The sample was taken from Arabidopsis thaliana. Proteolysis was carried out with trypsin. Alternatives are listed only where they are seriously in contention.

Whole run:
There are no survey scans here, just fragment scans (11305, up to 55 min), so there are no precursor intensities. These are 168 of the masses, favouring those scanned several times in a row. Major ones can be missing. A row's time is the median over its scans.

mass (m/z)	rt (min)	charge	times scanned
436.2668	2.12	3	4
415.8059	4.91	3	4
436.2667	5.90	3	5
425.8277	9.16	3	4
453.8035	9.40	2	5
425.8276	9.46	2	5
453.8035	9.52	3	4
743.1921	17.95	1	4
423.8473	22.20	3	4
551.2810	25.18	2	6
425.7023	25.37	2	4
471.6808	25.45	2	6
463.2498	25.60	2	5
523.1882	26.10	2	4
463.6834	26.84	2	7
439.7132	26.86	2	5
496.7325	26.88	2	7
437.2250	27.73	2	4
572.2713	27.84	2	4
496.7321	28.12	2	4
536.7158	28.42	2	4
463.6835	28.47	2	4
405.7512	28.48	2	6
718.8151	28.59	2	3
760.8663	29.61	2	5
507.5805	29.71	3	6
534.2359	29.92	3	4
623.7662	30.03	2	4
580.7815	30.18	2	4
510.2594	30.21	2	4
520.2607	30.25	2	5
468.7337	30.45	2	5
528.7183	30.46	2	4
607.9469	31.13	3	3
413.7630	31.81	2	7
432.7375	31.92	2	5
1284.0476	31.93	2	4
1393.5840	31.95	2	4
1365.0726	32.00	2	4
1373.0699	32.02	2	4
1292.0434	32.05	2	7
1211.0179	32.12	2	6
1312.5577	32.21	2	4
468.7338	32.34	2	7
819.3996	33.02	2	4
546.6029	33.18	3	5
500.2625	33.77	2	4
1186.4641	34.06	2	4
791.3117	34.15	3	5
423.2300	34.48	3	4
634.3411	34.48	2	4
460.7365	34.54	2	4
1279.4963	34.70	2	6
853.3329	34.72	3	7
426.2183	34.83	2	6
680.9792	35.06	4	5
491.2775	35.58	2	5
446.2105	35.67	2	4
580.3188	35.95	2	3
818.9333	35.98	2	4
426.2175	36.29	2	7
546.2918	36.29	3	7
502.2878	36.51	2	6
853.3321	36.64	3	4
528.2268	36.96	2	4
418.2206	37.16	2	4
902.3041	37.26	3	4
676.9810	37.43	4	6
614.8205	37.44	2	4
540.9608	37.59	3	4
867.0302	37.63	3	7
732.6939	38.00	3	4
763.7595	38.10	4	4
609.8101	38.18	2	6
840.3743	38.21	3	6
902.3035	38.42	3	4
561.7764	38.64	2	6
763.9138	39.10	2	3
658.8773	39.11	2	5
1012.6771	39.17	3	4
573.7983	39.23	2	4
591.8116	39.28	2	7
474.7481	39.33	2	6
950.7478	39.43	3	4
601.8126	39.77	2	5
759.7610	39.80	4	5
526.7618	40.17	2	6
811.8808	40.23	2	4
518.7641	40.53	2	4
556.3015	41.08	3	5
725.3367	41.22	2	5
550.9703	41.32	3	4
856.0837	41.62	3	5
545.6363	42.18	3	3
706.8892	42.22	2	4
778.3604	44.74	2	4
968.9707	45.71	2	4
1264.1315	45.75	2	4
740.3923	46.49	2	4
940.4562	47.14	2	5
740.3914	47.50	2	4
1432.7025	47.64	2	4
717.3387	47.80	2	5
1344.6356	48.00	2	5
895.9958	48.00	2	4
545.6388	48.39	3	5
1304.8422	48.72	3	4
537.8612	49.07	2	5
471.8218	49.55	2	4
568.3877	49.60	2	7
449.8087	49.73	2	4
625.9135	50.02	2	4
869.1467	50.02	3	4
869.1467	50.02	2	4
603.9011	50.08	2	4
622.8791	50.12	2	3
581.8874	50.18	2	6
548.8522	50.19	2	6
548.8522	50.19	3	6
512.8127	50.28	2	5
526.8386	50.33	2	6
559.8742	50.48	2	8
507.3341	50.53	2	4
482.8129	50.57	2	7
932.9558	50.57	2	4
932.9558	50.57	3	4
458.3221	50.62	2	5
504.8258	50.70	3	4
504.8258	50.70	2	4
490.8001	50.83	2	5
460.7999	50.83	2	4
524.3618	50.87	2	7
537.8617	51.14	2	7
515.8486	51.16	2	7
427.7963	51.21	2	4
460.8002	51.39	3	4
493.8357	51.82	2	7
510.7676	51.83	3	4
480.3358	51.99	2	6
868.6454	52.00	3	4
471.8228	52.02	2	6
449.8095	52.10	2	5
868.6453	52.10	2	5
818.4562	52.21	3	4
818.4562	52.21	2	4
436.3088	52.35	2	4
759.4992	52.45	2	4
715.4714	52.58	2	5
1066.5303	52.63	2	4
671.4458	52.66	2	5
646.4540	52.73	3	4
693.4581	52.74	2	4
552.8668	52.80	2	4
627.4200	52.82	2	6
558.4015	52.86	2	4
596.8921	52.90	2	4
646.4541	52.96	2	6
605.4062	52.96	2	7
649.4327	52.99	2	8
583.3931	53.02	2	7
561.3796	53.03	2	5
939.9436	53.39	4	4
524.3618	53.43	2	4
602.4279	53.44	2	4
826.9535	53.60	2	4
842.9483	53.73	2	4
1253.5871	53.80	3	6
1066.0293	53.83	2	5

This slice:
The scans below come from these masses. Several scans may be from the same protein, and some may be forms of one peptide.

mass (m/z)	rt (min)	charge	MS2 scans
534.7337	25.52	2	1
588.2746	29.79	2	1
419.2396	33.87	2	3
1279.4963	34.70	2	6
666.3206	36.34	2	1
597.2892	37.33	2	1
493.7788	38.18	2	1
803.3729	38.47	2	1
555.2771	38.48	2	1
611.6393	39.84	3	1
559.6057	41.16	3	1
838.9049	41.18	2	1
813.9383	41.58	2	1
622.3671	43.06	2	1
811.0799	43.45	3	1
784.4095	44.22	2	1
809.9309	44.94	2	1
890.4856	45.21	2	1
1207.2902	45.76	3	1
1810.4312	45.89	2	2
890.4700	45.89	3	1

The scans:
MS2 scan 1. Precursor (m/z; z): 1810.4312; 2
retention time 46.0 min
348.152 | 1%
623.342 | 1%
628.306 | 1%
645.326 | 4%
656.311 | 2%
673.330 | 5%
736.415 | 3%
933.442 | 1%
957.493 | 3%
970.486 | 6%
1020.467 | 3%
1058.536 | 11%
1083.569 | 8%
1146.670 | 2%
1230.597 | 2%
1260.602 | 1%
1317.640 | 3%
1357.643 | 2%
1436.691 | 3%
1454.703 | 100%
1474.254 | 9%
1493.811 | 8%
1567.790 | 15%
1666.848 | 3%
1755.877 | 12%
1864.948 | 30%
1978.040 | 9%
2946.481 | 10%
Putative peptide: MQIGSGVPYSPLSPLDIPTVIPPSDTPQSEVLER
Confidence: fairly confident, 90%
Protein: SUPPRESSOR-OF-WHITE-APRICOT/SURP RNA-binding domain containing protein 1 (SWAP1, O49570)
Annotated peaks: [(1454.70, "y13+"), (1864.95, "y17+"), (1567.79, "y14+"), (1755.88, "b17+"), (1058.54, "y9+"), (1474.25, "y27++"), (1978.04, "y18+"), (673.33, "b7+"), (1317.64, "b13+"), (1020.47, "b10+"), (957.49, "y8+"), (1436.69, "y13-H2O+"), (1666.85, "y15+"), (1230.60, "b12+"), (656.31, "b7-NH3+"), (1357.64, "y12+"), (933.44, "b9+"), (1260.60, "y11+"), (348.15, "PYS internal")]

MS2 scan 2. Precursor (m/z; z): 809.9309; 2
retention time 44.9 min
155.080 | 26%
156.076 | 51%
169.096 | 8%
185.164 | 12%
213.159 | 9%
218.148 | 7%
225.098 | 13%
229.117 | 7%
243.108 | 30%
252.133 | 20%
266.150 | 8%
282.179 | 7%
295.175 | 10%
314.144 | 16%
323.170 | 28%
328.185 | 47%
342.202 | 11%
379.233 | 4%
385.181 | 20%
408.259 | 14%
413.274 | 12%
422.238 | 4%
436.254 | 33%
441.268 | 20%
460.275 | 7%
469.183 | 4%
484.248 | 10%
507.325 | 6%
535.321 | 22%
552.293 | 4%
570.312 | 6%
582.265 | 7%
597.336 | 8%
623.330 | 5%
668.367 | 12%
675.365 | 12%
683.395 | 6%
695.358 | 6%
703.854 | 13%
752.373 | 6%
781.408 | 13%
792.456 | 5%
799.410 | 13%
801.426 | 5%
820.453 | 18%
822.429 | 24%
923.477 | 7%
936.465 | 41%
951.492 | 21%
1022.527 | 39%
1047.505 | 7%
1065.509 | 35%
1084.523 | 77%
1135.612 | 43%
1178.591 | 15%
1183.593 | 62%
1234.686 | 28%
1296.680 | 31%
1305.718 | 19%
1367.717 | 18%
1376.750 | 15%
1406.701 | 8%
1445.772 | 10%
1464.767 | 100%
Putative peptide: VLDLIEHMALVAASH
Confidence: confident, 99%
Protein: Glyceraldehyde-3-phosphate dehydrogenase GAPCP1, chloroplastic (GAPCP1, Q9SAJ6)
Annotated peaks: [(156.08, "y1+"), (328.19, "b3+"), (1135.61, "b10+"), (936.47, "y9+"), (1022.53, "b9+"), (1065.51, "y10+"), (243.11, "y2+"), (1234.69, "b11+"), (951.49, "b8+"), (441.27, "b4+"), (385.18, "y4+"), (1305.72, "b12+"), (820.45, "b7+"), (314.14, "y3+"), (1376.75, "b13+"), (1178.59, "y11+"), (225.10, "y2-H2O+"), (703.85, "y13++"), (799.41, "y8+"), (413.27, "a4+"), (668.37, "y7+"), (185.16, "a2+"), (342.20, "LDL internal"), (484.25, "y5+"), (1445.77, "b14-H2O+"), (213.16, "b2+"), (597.34, "y6+"), (1406.70, "y13+"), (1047.51, "y10-H2O+"), (229.12, "LD internal"), (683.40, "b6+"), (792.46, "a7+"), (469.18, "EHMA internal")]

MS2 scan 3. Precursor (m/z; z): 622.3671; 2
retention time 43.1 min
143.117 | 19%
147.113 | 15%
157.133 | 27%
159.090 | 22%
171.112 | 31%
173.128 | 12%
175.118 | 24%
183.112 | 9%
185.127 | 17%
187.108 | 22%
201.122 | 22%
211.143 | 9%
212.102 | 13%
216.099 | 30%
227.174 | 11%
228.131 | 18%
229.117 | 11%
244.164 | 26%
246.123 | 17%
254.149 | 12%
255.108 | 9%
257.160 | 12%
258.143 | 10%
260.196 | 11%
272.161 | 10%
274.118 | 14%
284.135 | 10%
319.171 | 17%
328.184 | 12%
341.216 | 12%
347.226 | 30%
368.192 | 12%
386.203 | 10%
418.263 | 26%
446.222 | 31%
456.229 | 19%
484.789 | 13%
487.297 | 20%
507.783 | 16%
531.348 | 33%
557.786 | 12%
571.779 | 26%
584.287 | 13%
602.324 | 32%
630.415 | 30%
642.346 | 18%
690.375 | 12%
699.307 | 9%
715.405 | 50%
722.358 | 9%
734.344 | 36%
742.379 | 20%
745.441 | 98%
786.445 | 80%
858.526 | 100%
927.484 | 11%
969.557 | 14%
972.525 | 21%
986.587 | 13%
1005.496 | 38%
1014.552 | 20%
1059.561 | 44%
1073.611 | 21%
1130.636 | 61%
Putative peptide: LGSQLDVLASIK
Confidence: confident, 99%
Protein: Large ribosomal subunit protein uL13y (RPL13AB, Q9LRX8)
Annotated peaks: [(858.53, "y8+"), (745.44, "y7+"), (1130.64, "y11+"), (531.35, "y5+"), (171.11, "b2+"), (630.42, "y6+"), (347.23, "y3+"), (418.26, "y4+"), (1073.61, "y10+"), (143.12, "a2+"), (147.11, "y1+"), (969.56, "y9-NH3+"), (484.79, "y9-H2O++"), (986.59, "y9+"), (328.18, "LDV internal"), (254.15, "LAS-H2O internal"), (368.19, "b4-H2O+"), (260.20, "y2+"), (386.20, "b4+"), (272.16, "LAS internal"), (258.14, "b3+")]

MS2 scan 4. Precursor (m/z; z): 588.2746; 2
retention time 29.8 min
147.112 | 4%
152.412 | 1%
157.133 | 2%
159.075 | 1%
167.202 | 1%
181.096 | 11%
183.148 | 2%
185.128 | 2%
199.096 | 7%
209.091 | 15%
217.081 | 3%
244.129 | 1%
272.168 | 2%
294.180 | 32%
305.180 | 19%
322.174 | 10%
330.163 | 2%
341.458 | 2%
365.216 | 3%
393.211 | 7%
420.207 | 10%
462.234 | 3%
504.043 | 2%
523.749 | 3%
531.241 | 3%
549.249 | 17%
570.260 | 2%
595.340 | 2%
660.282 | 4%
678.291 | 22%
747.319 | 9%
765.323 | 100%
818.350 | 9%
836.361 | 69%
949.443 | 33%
Putative peptide: EPLASEEDGTK
Confidence: confident, 99%
Protein: Proline-rich spliceosome-associated (PSP) family protein (At4g21660, A0A1P8B4Y6)
Annotated peaks: [(765.32, "y7+"), (836.36, "y8+"), (949.44, "y9+"), (678.29, "y6+"), (305.18, "y3+"), (549.25, "y5+"), (209.09, "b2-H2O+"), (420.21, "y4+"), (322.17, "b3-H2O+"), (818.35, "y8-H2O+"), (747.32, "y7-H2O+"), (393.21, "b4-H2O+"), (660.28, "y6-H2O+"), (147.11, "y1+"), (523.75, "y10++"), (217.08, "SE internal"), (531.24, "y5-H2O+"), (185.13, "LA internal"), (157.13, "LA-CO internal"), (159.08, "AS internal")]

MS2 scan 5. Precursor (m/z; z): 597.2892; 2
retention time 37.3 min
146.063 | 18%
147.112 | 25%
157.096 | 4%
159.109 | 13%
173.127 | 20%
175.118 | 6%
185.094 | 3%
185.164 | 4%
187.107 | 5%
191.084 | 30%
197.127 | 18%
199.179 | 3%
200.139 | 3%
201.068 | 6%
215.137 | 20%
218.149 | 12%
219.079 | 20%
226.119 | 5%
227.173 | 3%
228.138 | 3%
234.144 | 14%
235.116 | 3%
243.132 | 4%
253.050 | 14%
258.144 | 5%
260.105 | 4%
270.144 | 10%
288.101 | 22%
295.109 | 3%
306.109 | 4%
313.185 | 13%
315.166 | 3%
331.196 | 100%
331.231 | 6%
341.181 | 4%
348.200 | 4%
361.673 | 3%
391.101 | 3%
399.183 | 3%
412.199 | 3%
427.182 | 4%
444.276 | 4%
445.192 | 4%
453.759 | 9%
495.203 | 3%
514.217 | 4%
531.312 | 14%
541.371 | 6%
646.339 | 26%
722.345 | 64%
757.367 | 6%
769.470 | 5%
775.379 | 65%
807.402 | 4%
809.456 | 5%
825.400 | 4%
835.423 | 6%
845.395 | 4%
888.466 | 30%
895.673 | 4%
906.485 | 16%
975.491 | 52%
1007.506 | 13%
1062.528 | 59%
Putative peptide: MSSLEDSLPSK
Confidence: confident, 99%
Protein: Protein OXIDATIVE STRESS 3 LIKE 4 (O3L4, Q8L9W8)
Annotated peaks: [(331.20, "y3+"), (775.38, "y7+"), (1062.53, "y10+"), (975.49, "y9+"), (888.47, "y8+"), (191.08, "a2+"), (646.34, "y6+"), (147.11, "y1+"), (288.10, "b3-H2O+"), (215.14, "LE-CO internal"), (219.08, "b2+"), (531.31, "y5+"), (234.14, "y2+"), (313.19, "y3-H2O+"), (757.37, "y7-H2O+"), (201.07, "b2-H2O+"), (306.11, "b3+"), (444.28, "y4+"), (243.13, "LE internal"), (445.19, "SLED internal")]

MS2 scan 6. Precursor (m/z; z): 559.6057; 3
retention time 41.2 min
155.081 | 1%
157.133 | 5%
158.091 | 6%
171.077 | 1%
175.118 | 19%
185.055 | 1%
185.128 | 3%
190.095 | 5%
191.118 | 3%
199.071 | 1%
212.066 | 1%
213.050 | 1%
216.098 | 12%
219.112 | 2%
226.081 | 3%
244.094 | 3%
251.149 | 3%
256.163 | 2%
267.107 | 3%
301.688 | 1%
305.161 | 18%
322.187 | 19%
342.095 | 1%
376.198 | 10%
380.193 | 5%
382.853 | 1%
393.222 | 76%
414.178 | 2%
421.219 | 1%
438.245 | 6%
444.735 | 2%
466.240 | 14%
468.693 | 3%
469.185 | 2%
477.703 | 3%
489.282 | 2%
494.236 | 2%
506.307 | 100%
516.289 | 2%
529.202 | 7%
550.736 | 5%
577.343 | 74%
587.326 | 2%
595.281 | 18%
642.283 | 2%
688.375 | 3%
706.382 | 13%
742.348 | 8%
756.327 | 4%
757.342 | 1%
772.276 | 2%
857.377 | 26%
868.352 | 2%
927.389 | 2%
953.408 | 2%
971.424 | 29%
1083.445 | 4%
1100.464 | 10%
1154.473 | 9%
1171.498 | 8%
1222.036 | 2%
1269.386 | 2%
Putative peptide: TNLHEFDNEALAFR
Confidence: confident, 99%
Protein: SUPPRESSOR-OF-WHITE-APRICOT/SURP RNA-binding domain containing protein 1 (SWAP1, O49570)
Annotated peaks: [(506.31, "y4+"), (393.22, "y3+"), (577.34, "y5+"), (971.42, "b8+"), (857.38, "b7+"), (175.12, "y1+"), (322.19, "y2+"), (595.28, "b5+"), (305.16, "y2-NH3+"), (466.24, "b4+"), (706.38, "y6+"), (216.10, "b2+"), (376.20, "y3-NH3+"), (1100.46, "b9+"), (1154.47, "b10-NH3+"), (742.35, "b6+"), (1171.50, "b10+"), (529.20, "HEFD internal"), (158.09, "y1-NH3+"), (438.25, "a4+"), (157.13, "AL-CO internal"), (380.19, "LHE internal"), (550.74, "b9++"), (1083.45, "b9-NH3+"), (477.70, "b8-NH3++"), (688.38, "y6-H2O+"), (267.11, "HE internal"), (185.13, "AL internal"), (244.09, "NE internal"), (251.15, "LH internal"), (226.08, "NE-H2O internal"), (191.12, "AF-CO internal"), (489.28, "y4-NH3+"), (953.41, "b8-H2O+"), (219.11, "AF internal"), (494.24, "NLHE internal"), (256.16, "ALA internal"), (414.18, "HEF internal"), (199.07, "b2-NH3+")]

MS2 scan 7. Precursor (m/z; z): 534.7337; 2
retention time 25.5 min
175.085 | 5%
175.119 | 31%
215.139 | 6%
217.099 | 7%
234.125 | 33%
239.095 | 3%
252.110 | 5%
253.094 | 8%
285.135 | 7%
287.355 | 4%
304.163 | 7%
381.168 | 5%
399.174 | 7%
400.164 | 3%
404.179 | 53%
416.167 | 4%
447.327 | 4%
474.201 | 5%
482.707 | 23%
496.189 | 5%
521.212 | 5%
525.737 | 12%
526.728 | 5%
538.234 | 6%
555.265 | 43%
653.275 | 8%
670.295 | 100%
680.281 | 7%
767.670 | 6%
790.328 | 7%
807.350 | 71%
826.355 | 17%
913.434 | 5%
Putative peptide: NFHDNHER
Confidence: confident, 99%
Protein: Protein HUA2-LIKE 2 (HULK2, F4IN78)
Annotated peaks: [(670.30, "y5+"), (807.35, "y6+"), (404.18, "y6++"), (555.27, "y4+"), (234.13, "a2+"), (175.12, "y1+"), (253.09, "HD internal"), (304.16, "y2+"), (790.33, "y6-NH3+"), (285.14, "FH internal"), (399.17, "b3+"), (538.23, "y4-NH3+"), (496.19, "b4-H2O+"), (252.11, "NH internal"), (381.17, "b3-H2O+"), (400.16, "FHD internal")]

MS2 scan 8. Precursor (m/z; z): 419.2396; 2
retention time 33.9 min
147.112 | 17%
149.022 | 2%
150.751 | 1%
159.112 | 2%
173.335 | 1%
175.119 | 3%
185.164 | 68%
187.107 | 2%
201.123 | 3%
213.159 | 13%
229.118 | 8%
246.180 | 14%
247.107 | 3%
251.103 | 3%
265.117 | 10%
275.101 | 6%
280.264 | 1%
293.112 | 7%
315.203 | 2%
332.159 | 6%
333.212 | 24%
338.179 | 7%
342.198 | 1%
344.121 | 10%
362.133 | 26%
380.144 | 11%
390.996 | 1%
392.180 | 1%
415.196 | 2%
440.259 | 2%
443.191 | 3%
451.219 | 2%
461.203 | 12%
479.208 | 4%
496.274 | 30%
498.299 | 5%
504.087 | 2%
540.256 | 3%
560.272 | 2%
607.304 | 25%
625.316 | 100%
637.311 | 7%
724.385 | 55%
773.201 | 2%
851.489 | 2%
Putative peptide: LVEYSVK
Confidence: confident, 99%
Protein: SUPPRESSOR-OF-WHITE-APRICOT/SURP RNA-binding domain containing protein 1 (SWAP1, O49570)
Annotated peaks: [(625.32, "y5+"), (185.16, "a2+"), (724.39, "y6+"), (496.27, "y4+"), (362.13, "EYS-H2O internal"), (607.30, "y5-H2O+"), (333.21, "y3+"), (147.11, "y1+"), (246.18, "y2+"), (213.16, "b2+"), (380.14, "EYS internal"), (265.12, "EY-CO internal"), (229.12, "VE internal"), (293.11, "EY internal"), (275.10, "EY-H2O internal"), (479.21, "VEYS internal"), (201.12, "VE-CO internal"), (251.10, "YS internal"), (159.11, "SV-CO internal"), (315.20, "y3-H2O+"), (187.11, "SV internal"), (342.20, "b3+"), (392.18, "VEY internal")]

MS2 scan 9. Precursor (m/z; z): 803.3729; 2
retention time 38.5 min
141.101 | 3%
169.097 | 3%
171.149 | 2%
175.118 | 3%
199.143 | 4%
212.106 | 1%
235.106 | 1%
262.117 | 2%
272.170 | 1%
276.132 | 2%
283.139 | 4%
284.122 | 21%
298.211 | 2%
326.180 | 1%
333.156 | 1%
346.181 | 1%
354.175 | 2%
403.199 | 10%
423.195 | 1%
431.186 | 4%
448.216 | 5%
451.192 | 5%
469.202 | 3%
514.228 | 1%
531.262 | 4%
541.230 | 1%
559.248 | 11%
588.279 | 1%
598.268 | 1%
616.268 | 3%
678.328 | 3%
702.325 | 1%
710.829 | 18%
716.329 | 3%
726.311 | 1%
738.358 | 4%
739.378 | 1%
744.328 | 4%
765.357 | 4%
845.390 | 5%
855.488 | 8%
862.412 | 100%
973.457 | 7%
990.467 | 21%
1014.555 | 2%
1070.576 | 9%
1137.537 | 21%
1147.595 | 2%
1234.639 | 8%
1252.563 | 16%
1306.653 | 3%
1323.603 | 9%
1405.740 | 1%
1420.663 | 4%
Putative peptide: GGAPADFQPSFQGGGGR
Confidence: confident, 99%
Protein: Small ribosomal subunit protein eS10z (RPS10A, Q9SW09)
Annotated peaks: [(862.41, "y9+"), (284.12, "PAD internal"), (1137.54, "y11+"), (990.47, "y10+"), (710.83, "y14++"), (1252.56, "y12+"), (559.25, "PADFQ internal"), (403.20, "y5+"), (1323.60, "y13+"), (451.19, "b6-H2O+"), (845.39, "y9-NH3+"), (531.26, "y6+"), (744.33, "b8+"), (765.36, "y8+"), (283.14, "b4+"), (1420.66, "y14+"), (169.10, "AP internal"), (616.27, "b7+"), (469.20, "b6+"), (678.33, "y7+"), (141.10, "AP-CO internal"), (716.33, "a8+"), (175.12, "y1+"), (354.18, "b5+"), (276.13, "FQ internal"), (726.31, "b8-H2O+"), (423.20, "y9-NH3++"), (326.18, "a5+"), (346.18, "y4+"), (514.23, "y6-NH3+"), (333.16, "FQG internal"), (588.28, "a7+"), (235.11, "SF internal")]

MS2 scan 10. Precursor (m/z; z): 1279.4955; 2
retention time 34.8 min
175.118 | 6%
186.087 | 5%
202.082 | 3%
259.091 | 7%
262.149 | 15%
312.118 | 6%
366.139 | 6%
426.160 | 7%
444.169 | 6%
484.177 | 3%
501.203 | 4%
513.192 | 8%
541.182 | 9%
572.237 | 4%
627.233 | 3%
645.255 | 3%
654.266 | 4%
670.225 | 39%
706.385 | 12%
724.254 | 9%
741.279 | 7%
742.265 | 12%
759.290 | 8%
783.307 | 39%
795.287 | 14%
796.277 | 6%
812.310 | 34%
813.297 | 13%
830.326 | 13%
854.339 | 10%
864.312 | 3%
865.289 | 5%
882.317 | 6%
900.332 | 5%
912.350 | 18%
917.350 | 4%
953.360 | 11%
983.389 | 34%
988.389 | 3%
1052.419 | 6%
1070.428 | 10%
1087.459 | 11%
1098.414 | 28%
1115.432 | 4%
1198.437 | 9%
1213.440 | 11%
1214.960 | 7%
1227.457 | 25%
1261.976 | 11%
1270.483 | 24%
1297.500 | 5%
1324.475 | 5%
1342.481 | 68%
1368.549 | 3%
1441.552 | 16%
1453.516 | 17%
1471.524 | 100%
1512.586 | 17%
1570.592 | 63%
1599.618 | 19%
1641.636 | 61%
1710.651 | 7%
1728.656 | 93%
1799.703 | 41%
Putative peptide: not identified

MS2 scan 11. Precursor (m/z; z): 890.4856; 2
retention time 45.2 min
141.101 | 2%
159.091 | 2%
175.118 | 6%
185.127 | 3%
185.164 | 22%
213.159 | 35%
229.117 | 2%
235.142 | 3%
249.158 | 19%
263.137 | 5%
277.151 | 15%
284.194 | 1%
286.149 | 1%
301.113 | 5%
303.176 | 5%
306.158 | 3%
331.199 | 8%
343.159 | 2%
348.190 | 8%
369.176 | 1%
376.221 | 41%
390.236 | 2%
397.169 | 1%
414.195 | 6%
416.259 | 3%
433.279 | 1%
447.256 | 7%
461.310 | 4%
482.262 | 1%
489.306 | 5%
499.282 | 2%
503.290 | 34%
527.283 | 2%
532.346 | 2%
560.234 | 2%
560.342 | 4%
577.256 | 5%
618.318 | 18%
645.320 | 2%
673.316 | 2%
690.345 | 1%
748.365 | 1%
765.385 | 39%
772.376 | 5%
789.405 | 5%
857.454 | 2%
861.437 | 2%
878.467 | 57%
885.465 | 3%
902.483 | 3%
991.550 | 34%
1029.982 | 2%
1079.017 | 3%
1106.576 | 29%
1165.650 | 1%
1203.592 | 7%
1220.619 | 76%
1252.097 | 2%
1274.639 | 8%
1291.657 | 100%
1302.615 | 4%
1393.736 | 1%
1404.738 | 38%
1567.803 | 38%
Putative peptide: IVYLANDILFDSLQR
Confidence: confident, 99%
Protein: SUPPRESSOR-OF-WHITE-APRICOT/SURP RNA-binding domain containing protein 1 (SWAP1, O49570)
Annotated peaks: [(1291.66, "y11+"), (1220.62, "y10+"), (878.47, "y7+"), (376.22, "b3+"), (765.39, "y6+"), (1404.74, "y12+"), (1567.80, "y13+"), (213.16, "b2+"), (991.55, "y8+"), (503.29, "y4+"), (1106.58, "y9+"), (185.16, "a2+"), (249.16, "YL-CO internal"), (618.32, "y5+"), (277.15, "YL internal"), (1274.64, "y11-NH3+"), (348.19, "YLA internal"), (447.26, "VYLA internal"), (1203.59, "y10-NH3+"), (414.20, "LAND internal"), (175.12, "y1+"), (489.31, "b4+"), (789.41, "b7+"), (772.38, "b7-NH3+"), (303.18, "y2+"), (263.14, "VY internal"), (301.11, "AND internal"), (461.31, "a4+"), (560.34, "b5+"), (416.26, "y3+"), (235.14, "VY-CO internal"), (885.47, "b8-NH3+"), (185.13, "LA internal"), (343.16, "NDI internal"), (229.12, "DI internal"), (532.35, "a5+"), (861.44, "y7-NH3+"), (748.37, "y6-NH3+"), (286.15, "y2-NH3+")]

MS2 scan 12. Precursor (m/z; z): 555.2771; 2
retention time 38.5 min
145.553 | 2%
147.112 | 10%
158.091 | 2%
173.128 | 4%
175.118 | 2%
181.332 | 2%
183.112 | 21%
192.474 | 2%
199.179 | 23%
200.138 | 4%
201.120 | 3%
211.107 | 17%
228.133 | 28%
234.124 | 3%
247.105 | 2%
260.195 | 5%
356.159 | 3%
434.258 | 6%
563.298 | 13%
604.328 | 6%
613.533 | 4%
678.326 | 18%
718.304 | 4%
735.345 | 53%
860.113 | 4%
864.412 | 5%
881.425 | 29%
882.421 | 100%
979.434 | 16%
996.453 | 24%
Putative peptide: LNFGDESSLK
Confidence: confident, 99%
Protein: bZIP transcription factor 30 (BZIP30, Q9SIG8)
Annotated peaks: [(882.42, "y8+"), (735.35, "y7+"), (228.13, "b2+"), (996.45, "y9+"), (183.11, "SL-H2O internal"), (678.33, "y6+"), (211.11, "b2-NH3+"), (979.43, "y9-NH3+"), (563.30, "y5+"), (147.11, "y1+"), (434.26, "y4+"), (260.20, "y2+"), (864.41, "y8-H2O+"), (200.14, "a2+"), (173.13, "SL-CO internal"), (201.12, "SL internal")]

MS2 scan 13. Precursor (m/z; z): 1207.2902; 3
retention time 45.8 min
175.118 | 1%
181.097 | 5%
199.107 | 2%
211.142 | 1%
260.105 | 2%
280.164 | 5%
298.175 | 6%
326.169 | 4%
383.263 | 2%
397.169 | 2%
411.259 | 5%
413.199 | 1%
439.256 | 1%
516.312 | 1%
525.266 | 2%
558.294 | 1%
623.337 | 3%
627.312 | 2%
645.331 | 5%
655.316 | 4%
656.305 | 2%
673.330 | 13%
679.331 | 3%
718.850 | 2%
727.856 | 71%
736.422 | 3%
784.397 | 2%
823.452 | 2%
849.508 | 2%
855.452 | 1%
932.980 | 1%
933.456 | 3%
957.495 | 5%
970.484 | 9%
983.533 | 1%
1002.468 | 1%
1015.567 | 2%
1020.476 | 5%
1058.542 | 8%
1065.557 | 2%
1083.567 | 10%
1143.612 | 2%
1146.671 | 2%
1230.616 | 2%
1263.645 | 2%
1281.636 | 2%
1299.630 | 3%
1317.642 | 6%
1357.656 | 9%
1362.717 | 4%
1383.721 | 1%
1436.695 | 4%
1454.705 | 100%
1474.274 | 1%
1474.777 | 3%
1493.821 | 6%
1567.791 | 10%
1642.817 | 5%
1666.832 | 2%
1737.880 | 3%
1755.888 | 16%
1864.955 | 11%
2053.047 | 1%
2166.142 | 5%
Same neutral mass as scan 1, at another charge and at about the same time. Shared peaks include that scan's b17+, y8+, y9+, y12+, y13+, y14+, y17+ and y27++.
Putative peptide: MQIGSGVPYSPLSPLDIPTVIPPSDTPQSEVLER
Confidence: fairly confident, 90%
Protein: SUPPRESSOR-OF-WHITE-APRICOT/SURP RNA-binding domain containing protein 1 (SWAP1, O49570)
Annotated peaks: [(1454.71, "y13+"), (727.86, "y13++"), (1755.89, "b17+"), (673.33, "b7+"), (1864.96, "y17+"), (1567.79, "y14+"), (1357.66, "y12+"), (1058.54, "y9+"), (1317.64, "b13+"), (298.18, "SPL internal"), (957.50, "y8+"), (181.10, "PT-H2O internal"), (1020.48, "b10+"), (280.16, "SPL-H2O internal"), (2166.14, "b21+"), (1642.82, "b16+"), (645.33, "a7+"), (411.26, "LSPL internal"), (655.32, "b7-H2O+"), (1436.70, "y13-H2O+"), (326.17, "PLD internal"), (679.33, "y12++"), (1474.78, "y27++ M+1"), (1737.88, "b17-H2O+"), (623.34, "PLSPLD internal"), (1299.63, "b13-H2O+"), (1230.62, "b12+"), (260.11, "b2+"), (656.31, "b7-NH3+"), (199.11, "PT internal"), (718.85, "y13-H2O++"), (784.40, "y14++"), (397.17, "PPSD internal"), (2053.05, "b20+"), (1002.47, "b10-H2O+"), (175.12, "y1+"), (1474.27, "y27++"), (413.20, "SPLD internal"), (439.26, "PLDI internal"), (932.98, "y17++"), (516.31, "y4+"), (211.14, "PL internal")]

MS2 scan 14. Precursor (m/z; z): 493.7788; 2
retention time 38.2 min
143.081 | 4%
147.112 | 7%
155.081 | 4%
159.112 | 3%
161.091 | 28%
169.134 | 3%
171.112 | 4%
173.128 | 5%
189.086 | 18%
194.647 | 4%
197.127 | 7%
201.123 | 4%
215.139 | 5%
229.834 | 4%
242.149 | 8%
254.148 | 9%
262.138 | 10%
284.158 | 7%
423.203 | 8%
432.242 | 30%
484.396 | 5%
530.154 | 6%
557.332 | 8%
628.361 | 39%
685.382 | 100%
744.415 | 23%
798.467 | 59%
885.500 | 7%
Putative peptide: TSLGPVGLDK
Confidence: confident, 99%
Protein: T-complex protein 1 subunit alpha (CCT1, P28769)
Annotated peaks: [(685.38, "y7+"), (798.47, "y8+"), (628.36, "y6+"), (432.24, "y4+"), (161.09, "a2+"), (189.09, "b2+"), (262.14, "y2+"), (254.15, "GPV internal"), (885.50, "y9+"), (284.16, "b3-H2O+"), (197.13, "PV internal"), (147.11, "y1+"), (173.13, "SL-CO internal"), (201.12, "SL internal"), (171.11, "LG internal"), (155.08, "GP internal"), (169.13, "PV-CO internal")]

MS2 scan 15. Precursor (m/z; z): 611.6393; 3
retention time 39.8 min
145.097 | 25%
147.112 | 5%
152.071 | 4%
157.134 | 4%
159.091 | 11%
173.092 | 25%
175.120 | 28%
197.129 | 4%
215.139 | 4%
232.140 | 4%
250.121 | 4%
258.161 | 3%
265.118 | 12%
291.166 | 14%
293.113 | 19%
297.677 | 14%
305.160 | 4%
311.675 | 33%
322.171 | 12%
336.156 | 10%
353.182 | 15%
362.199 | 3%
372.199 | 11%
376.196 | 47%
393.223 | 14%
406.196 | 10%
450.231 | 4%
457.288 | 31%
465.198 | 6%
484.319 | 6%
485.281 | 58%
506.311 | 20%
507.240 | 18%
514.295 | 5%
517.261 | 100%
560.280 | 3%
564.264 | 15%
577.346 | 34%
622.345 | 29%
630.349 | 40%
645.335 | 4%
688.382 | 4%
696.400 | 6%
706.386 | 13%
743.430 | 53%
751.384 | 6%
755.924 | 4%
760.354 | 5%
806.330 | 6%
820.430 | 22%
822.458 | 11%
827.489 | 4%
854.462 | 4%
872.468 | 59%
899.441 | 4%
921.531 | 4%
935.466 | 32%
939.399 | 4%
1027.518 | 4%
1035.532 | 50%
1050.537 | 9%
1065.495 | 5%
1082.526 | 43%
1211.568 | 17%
Compared with scan 6, the neutral mass is about 156.10 Da heavier. Recurring here: scan 6's y1+, y3+, y4+, y5+ and y6+. Moved by the same mass: scan 6's b2+ to 372.20 (b3+ here), b4+ to 622.35 (b5+ here), b5+ to 751.38 (b6+ here).
Putative peptide: RTNLHEFDNEALAFR
Confidence: confident, 99%
Protein: SUPPRESSOR-OF-WHITE-APRICOT/SURP RNA-binding domain containing protein 1 (SWAP1, O49570)
Annotated peaks: [(485.28, "b4+"), (376.20, "b6++"), (1082.53, "y9+"), (577.35, "y5+"), (311.68, "b5++"), (935.47, "y8+"), (457.29, "a4+"), (622.35, "b5+"), (175.12, "y1+"), (820.43, "y7+"), (506.31, "y4+"), (507.24, "b8++"), (1211.57, "y10+"), (564.26, "b9++"), (393.22, "y3+"), (706.39, "y6+"), (372.20, "b3+"), (751.38, "b6+"), (1065.50, "y9-NH3+"), (688.38, "y6-H2O+"), (305.16, "y2-NH3+")]

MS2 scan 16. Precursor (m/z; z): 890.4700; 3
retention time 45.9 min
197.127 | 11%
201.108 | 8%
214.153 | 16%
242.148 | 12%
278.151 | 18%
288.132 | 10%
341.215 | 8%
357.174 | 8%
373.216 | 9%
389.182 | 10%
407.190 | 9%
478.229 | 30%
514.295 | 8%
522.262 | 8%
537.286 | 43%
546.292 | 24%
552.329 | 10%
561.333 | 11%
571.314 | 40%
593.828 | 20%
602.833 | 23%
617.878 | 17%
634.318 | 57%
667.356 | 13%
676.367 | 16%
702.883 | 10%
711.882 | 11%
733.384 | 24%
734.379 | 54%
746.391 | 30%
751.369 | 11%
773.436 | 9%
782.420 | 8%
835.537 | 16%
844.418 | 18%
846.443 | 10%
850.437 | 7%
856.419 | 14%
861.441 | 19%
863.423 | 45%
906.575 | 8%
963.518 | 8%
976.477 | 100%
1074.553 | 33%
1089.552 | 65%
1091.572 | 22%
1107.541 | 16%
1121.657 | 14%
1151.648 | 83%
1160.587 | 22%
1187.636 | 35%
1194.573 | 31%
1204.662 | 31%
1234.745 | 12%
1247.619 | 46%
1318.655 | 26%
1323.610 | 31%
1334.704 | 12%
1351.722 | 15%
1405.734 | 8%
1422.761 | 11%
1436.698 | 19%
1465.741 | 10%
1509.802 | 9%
Putative peptide: QLVTQGHVLDLFASALDQVGVAEMK
Confidence: confident, 99%
Protein: Protein transport protein SEC23 E (SEC23E, Q9LUG1)
Annotated peaks: [(976.48, "y9+"), (1089.55, "y10+"), (634.32, "y6+"), (1247.62, "y12+"), (537.29, "b10-H2O++"), (1187.64, "b11-NH3+"), (1074.55, "b10-NH3+"), (1204.66, "b11+"), (478.23, "y4+"), (746.39, "b7-H2O+"), (1318.66, "y13+"), (546.29, "b10++"), (733.38, "y7+"), (602.83, "b11++"), (1160.59, "y11+"), (1091.57, "b10+"), (593.83, "b11-H2O++"), (861.44, "y8+"), (844.42, "y8-NH3+"), (278.15, "y2+"), (676.37, "b12++"), (214.15, "a2+"), (1351.72, "b12+"), (667.36, "b12-H2O++"), (242.15, "b2+"), (1334.70, "b12-NH3+"), (711.88, "b13++"), (1422.76, "b13+"), (702.88, "b13-H2O++"), (846.44, "b8-NH3+"), (389.18, "y3-H2O+"), (407.19, "y3+"), (1509.80, "b14+"), (341.22, "b3+"), (1405.73, "b13-NH3+"), (357.17, "LDQ internal")]

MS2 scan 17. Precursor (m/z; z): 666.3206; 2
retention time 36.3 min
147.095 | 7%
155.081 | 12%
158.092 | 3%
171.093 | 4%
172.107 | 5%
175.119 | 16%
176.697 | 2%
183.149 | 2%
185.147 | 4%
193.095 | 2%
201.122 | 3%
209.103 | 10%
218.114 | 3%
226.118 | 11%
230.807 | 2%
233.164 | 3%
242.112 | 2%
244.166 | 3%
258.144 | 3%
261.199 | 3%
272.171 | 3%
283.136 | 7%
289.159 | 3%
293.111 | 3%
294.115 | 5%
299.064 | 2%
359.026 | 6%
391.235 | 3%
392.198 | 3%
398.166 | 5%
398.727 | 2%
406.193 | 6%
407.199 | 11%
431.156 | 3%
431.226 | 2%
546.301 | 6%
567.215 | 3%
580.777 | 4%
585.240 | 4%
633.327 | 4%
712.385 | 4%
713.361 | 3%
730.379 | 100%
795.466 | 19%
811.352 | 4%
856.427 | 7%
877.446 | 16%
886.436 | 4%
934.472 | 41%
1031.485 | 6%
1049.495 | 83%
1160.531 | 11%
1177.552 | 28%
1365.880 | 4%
Putative peptide: GPQN(deam)GFPSSGLNR
Confidence: confident, 99%
Protein: Protein transport protein SEC23 E (SEC23E, Q9LUG1)
Annotated peaks: [(730.38, "y7+"), (1049.50, "y10+"), (934.47, "y9+"), (1177.55, "y11+"), (175.12, "y1+"), (877.45, "y8+"), (155.08, "b2+"), (1160.53, "y11-NH3+"), (226.12, "PQ internal"), (283.14, "b3+"), (1031.49, "y10-H2O+"), (546.30, "y5+"), (398.17, "b4+"), (580.78, "y11-NH3++"), (633.33, "y6+"), (713.36, "y7-NH3+"), (258.14, "SGL internal"), (158.09, "y1-NH3+"), (289.16, "y2+")]

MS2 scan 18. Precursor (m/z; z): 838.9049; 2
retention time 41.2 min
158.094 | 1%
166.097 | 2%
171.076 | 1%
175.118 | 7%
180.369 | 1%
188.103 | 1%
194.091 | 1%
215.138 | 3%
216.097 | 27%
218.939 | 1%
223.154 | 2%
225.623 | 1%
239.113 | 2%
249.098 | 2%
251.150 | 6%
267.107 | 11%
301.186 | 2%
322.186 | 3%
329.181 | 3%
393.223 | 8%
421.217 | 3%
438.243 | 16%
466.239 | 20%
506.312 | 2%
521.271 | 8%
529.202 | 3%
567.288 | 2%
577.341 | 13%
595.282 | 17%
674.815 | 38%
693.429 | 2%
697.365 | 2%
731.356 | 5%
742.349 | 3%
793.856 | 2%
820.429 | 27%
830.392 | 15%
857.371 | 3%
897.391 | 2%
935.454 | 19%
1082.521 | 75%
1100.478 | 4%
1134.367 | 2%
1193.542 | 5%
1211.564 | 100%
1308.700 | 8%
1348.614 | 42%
Same neutral mass as scan 6, at another charge and at about the same time. Shared peaks include that scan's b4+, b5+, b6+, b7+, y1+, y2+, y3+ and y5+.
Putative peptide: TNLHEFDNEALAFR
Confidence: confident, 99%
Protein: SUPPRESSOR-OF-WHITE-APRICOT/SURP RNA-binding domain containing protein 1 (SWAP1, O49570)
Annotated peaks: [(1211.56, "y10+"), (1082.52, "y9+"), (1348.61, "y11+"), (674.82, "y11++"), (216.10, "b2+"), (820.43, "y7+"), (466.24, "b4+"), (935.45, "y8+"), (595.28, "b5+"), (438.24, "a4+"), (830.39, "prec-NH3++"), (577.34, "y5+"), (267.11, "HE internal"), (393.22, "y3+"), (175.12, "y1+"), (251.15, "LH internal"), (731.36, "y12++"), (857.37, "b7+"), (322.19, "y2+"), (329.18, "b3+"), (742.35, "b6+"), (529.20, "HEFD internal"), (567.29, "a5+"), (239.11, "HE-CO internal"), (223.15, "LH-CO internal"), (301.19, "a3+"), (249.10, "HE-H2O internal"), (188.10, "a2+"), (158.09, "y1-NH3+")]

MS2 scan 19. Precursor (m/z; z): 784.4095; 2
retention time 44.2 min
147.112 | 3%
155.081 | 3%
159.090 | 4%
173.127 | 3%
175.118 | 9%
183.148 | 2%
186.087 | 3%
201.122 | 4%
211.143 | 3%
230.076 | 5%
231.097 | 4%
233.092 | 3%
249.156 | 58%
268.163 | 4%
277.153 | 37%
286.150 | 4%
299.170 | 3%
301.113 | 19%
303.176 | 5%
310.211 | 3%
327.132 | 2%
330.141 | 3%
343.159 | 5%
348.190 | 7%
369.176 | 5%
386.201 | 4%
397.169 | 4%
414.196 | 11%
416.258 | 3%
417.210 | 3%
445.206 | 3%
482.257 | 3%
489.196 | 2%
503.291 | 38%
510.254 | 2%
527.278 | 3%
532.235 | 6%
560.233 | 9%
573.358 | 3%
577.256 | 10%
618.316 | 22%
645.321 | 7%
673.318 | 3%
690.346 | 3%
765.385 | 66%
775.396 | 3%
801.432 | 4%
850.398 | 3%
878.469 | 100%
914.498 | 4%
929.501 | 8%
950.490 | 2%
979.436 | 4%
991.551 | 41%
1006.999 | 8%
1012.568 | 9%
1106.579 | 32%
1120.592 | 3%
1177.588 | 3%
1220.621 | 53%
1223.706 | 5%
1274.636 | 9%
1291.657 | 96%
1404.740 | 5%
Relative to scan 11, the neutral mass is about 212.15 Da lighter. Shared peaks include that scan's y5+, y6+, y7+, y8+, y9+, y10+, y11+ and y12+. Shifted by that mass: that scan's b4+ to 277.15 (b2+ here), b5+ to 348.19 (b3+ here), b7+ to 577.26 (b5+ here).
Putative peptide: YLANDILFDSLQR
Confidence: confident, 99%
Protein: SUPPRESSOR-OF-WHITE-APRICOT/SURP RNA-binding domain containing protein 1 (SWAP1, O49570)
Annotated peaks: [(878.47, "y7+"), (1291.66, "y11+"), (765.39, "y6+"), (249.16, "a2+"), (1220.62, "y10+"), (991.55, "y8+"), (503.29, "y4+"), (277.15, "b2+"), (1106.58, "y9+"), (618.32, "y5+"), (301.11, "AND internal"), (414.20, "LAND internal"), (577.26, "b5+"), (1274.64, "y11-NH3+"), (560.23, "b5-NH3+"), (175.12, "y1+"), (348.19, "b3+"), (343.16, "NDI internal"), (1404.74, "y12+"), (303.18, "y2+"), (230.08, "ND internal"), (286.15, "y2-NH3+"), (201.12, "SL internal"), (416.26, "y3+"), (186.09, "AN internal"), (673.32, "b6-NH3+"), (775.40, "prec-H2O++"), (299.17, "LAN internal"), (690.35, "b6+"), (445.21, "b4-NH3+"), (173.13, "SL-CO internal"), (950.49, "b8+")]

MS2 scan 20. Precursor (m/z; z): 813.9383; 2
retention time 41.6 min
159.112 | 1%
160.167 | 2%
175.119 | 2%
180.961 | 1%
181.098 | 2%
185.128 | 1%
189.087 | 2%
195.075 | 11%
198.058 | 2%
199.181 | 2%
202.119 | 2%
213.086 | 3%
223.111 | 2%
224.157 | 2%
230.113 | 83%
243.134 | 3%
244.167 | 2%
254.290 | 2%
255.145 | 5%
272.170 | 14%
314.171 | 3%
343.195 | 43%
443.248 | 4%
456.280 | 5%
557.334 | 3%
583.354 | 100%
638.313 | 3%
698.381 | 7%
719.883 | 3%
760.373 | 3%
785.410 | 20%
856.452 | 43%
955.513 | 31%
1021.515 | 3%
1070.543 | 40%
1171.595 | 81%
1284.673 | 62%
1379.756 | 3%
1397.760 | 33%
Putative peptide: TQILTDVASDPTLPR
Confidence: confident, 99%
Protein: DNA-directed RNA polymerases II, IV and V subunit 9A (NRPB9A, Q6NLH0)
Annotated peaks: [(583.35, "y5+"), (230.11, "b2+"), (1171.60, "y11+"), (1284.67, "y12+"), (856.45, "y8+"), (343.20, "b3+"), (1070.54, "y10+"), (1397.76, "y13+"), (955.51, "y9+"), (785.41, "y7+"), (272.17, "y2+"), (698.38, "y6+"), (255.15, "y2-NH3+"), (456.28, "b4+"), (443.25, "ILTD internal"), (1379.76, "y13-H2O+"), (213.09, "b2-NH3+"), (557.33, "b5+"), (175.12, "y1+"), (202.12, "a2+")]

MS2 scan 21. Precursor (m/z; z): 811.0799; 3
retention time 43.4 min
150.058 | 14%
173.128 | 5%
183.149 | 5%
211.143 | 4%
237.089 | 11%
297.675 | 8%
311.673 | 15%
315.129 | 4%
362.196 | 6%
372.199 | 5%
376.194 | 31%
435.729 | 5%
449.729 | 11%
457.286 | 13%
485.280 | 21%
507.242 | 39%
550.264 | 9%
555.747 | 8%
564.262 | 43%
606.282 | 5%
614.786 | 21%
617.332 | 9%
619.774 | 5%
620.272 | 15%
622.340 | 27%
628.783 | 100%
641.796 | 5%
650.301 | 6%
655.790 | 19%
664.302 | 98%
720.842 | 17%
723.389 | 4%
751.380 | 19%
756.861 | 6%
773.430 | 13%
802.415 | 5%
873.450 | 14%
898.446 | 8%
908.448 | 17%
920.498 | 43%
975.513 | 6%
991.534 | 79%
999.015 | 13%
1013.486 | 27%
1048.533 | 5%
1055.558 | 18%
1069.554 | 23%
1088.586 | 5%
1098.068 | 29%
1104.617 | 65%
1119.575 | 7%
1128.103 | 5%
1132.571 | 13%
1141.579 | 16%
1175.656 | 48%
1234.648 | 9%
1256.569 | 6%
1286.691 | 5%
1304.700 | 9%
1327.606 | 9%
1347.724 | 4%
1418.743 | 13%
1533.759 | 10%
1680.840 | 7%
Against scan 15, this peptide measures about 598.32 Da heavier. Recurring here: that scan's b3+, b4+, b5+, b5++, b6+, b6++, b8++ and b9++. Shifted by that mass: scan 15's y1+ to 773.43 (y7+ here), y3+ to 991.53 (y9+ here), y4+ to 1104.62 (y10+ here), y5+ to 1175.66 (y11+ here), y6+ to 1304.70 (y12+ here).
Putative peptide: RTNLHEFDNEALAFRPILGSM
Confidence: confident, 99%
Protein: SUPPRESSOR-OF-WHITE-APRICOT/SURP RNA-binding domain containing protein 1 (SWAP1, O49570)
Annotated peaks: [(628.78, "b10++"), (664.30, "b11++"), (991.53, "y9+"), (1104.62, "y10+"), (1175.66, "y11+"), (920.50, "y8+"), (564.26, "b9++"), (507.24, "b8++"), (376.19, "b6++"), (1098.07, "b19++"), (622.34, "b5+"), (1069.55, "b18++"), (485.28, "b4+"), (655.79, "b11-NH3++"), (751.38, "b6+"), (720.84, "b12++"), (1141.58, "b20++"), (620.27, "b10-NH3++"), (311.67, "b5++"), (150.06, "y1+"), (1132.57, "b20-H2O++"), (1418.74, "y13+"), (773.43, "y7+"), (457.29, "a4+"), (449.73, "b7++"), (237.09, "y2+"), (1533.76, "y14+"), (1327.61, "b11+"), (617.33, "y6+"), (1304.70, "y12+"), (555.75, "b9-NH3++"), (898.45, "b7+"), (1680.84, "y15+"), (1256.57, "b10+"), (619.77, "b10-H2O++"), (183.15, "PI-CO internal"), (1286.69, "y12-H2O+"), (372.20, "b3+"), (211.14, "PI internal"), (723.39, "a6+"), (315.13, "NEA internal")]

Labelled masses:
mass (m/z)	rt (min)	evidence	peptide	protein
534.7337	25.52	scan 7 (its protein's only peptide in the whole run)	NFHDNHER	HULK2 (rests on one peptide)
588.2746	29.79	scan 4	EPLASEEDGTK	Proline-rich spliceosome-associated (PSP) family protein (A0A1P8B4Y6)
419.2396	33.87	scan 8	LVEYSVK	SWAP1
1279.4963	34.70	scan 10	unassigned	-
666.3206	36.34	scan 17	GPQN(deam)GFPSSGLNR	SEC23E
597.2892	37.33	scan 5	MSSLEDSLPSK	O3L4
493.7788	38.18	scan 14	TSLGPVGLDK	CCT1
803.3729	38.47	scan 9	GGAPADFQPSFQGGGGR	RPS10A
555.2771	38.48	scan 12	LNFGDESSLK	BZIP30
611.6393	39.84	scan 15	RTNLHEFDNEALAFR	SWAP1
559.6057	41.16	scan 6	TNLHEFDNEALAFR	SWAP1
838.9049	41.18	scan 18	TNLHEFDNEALAFR	SWAP1
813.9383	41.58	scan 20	TQILTDVASDPTLPR	NRPB9A
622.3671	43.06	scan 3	LGSQLDVLASIK	RPL13AB
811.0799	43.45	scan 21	RTNLHEFDNEALAFRPILGSM	SWAP1
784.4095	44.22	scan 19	YLANDILFDSLQR	SWAP1
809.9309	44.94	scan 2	VLDLIEHMALVAASH	GAPCP1
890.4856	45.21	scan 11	IVYLANDILFDSLQR	SWAP1
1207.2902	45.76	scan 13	MQIGSGVPYSPLSPLDIPTVIPPSDTPQSEVLER	SWAP1
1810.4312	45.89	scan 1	MQIGSGVPYSPLSPLDIPTVIPPSDTPQSEVLER	SWAP1
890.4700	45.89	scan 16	QLVTQGHVLDLFASALDQVGVAEMK	SEC23E

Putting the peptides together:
- Scans 1, 6, 8, 11, 13, 15, 18, 19 and 21: 7 peptides of SUPPRESSOR-OF-WHITE-APRICOT/SURP RNA-binding domain containing protein 1 (SWAP1, O49570). These scans cover residues 133-139, 326-361 and 506-539 of its 650 residues.
- Scans 16 and 17: 2 peptides of Protein transport protein SEC23 E (SEC23E, Q9LUG1). These scans cover residues 219-231 and 340-364 of its 765 residues.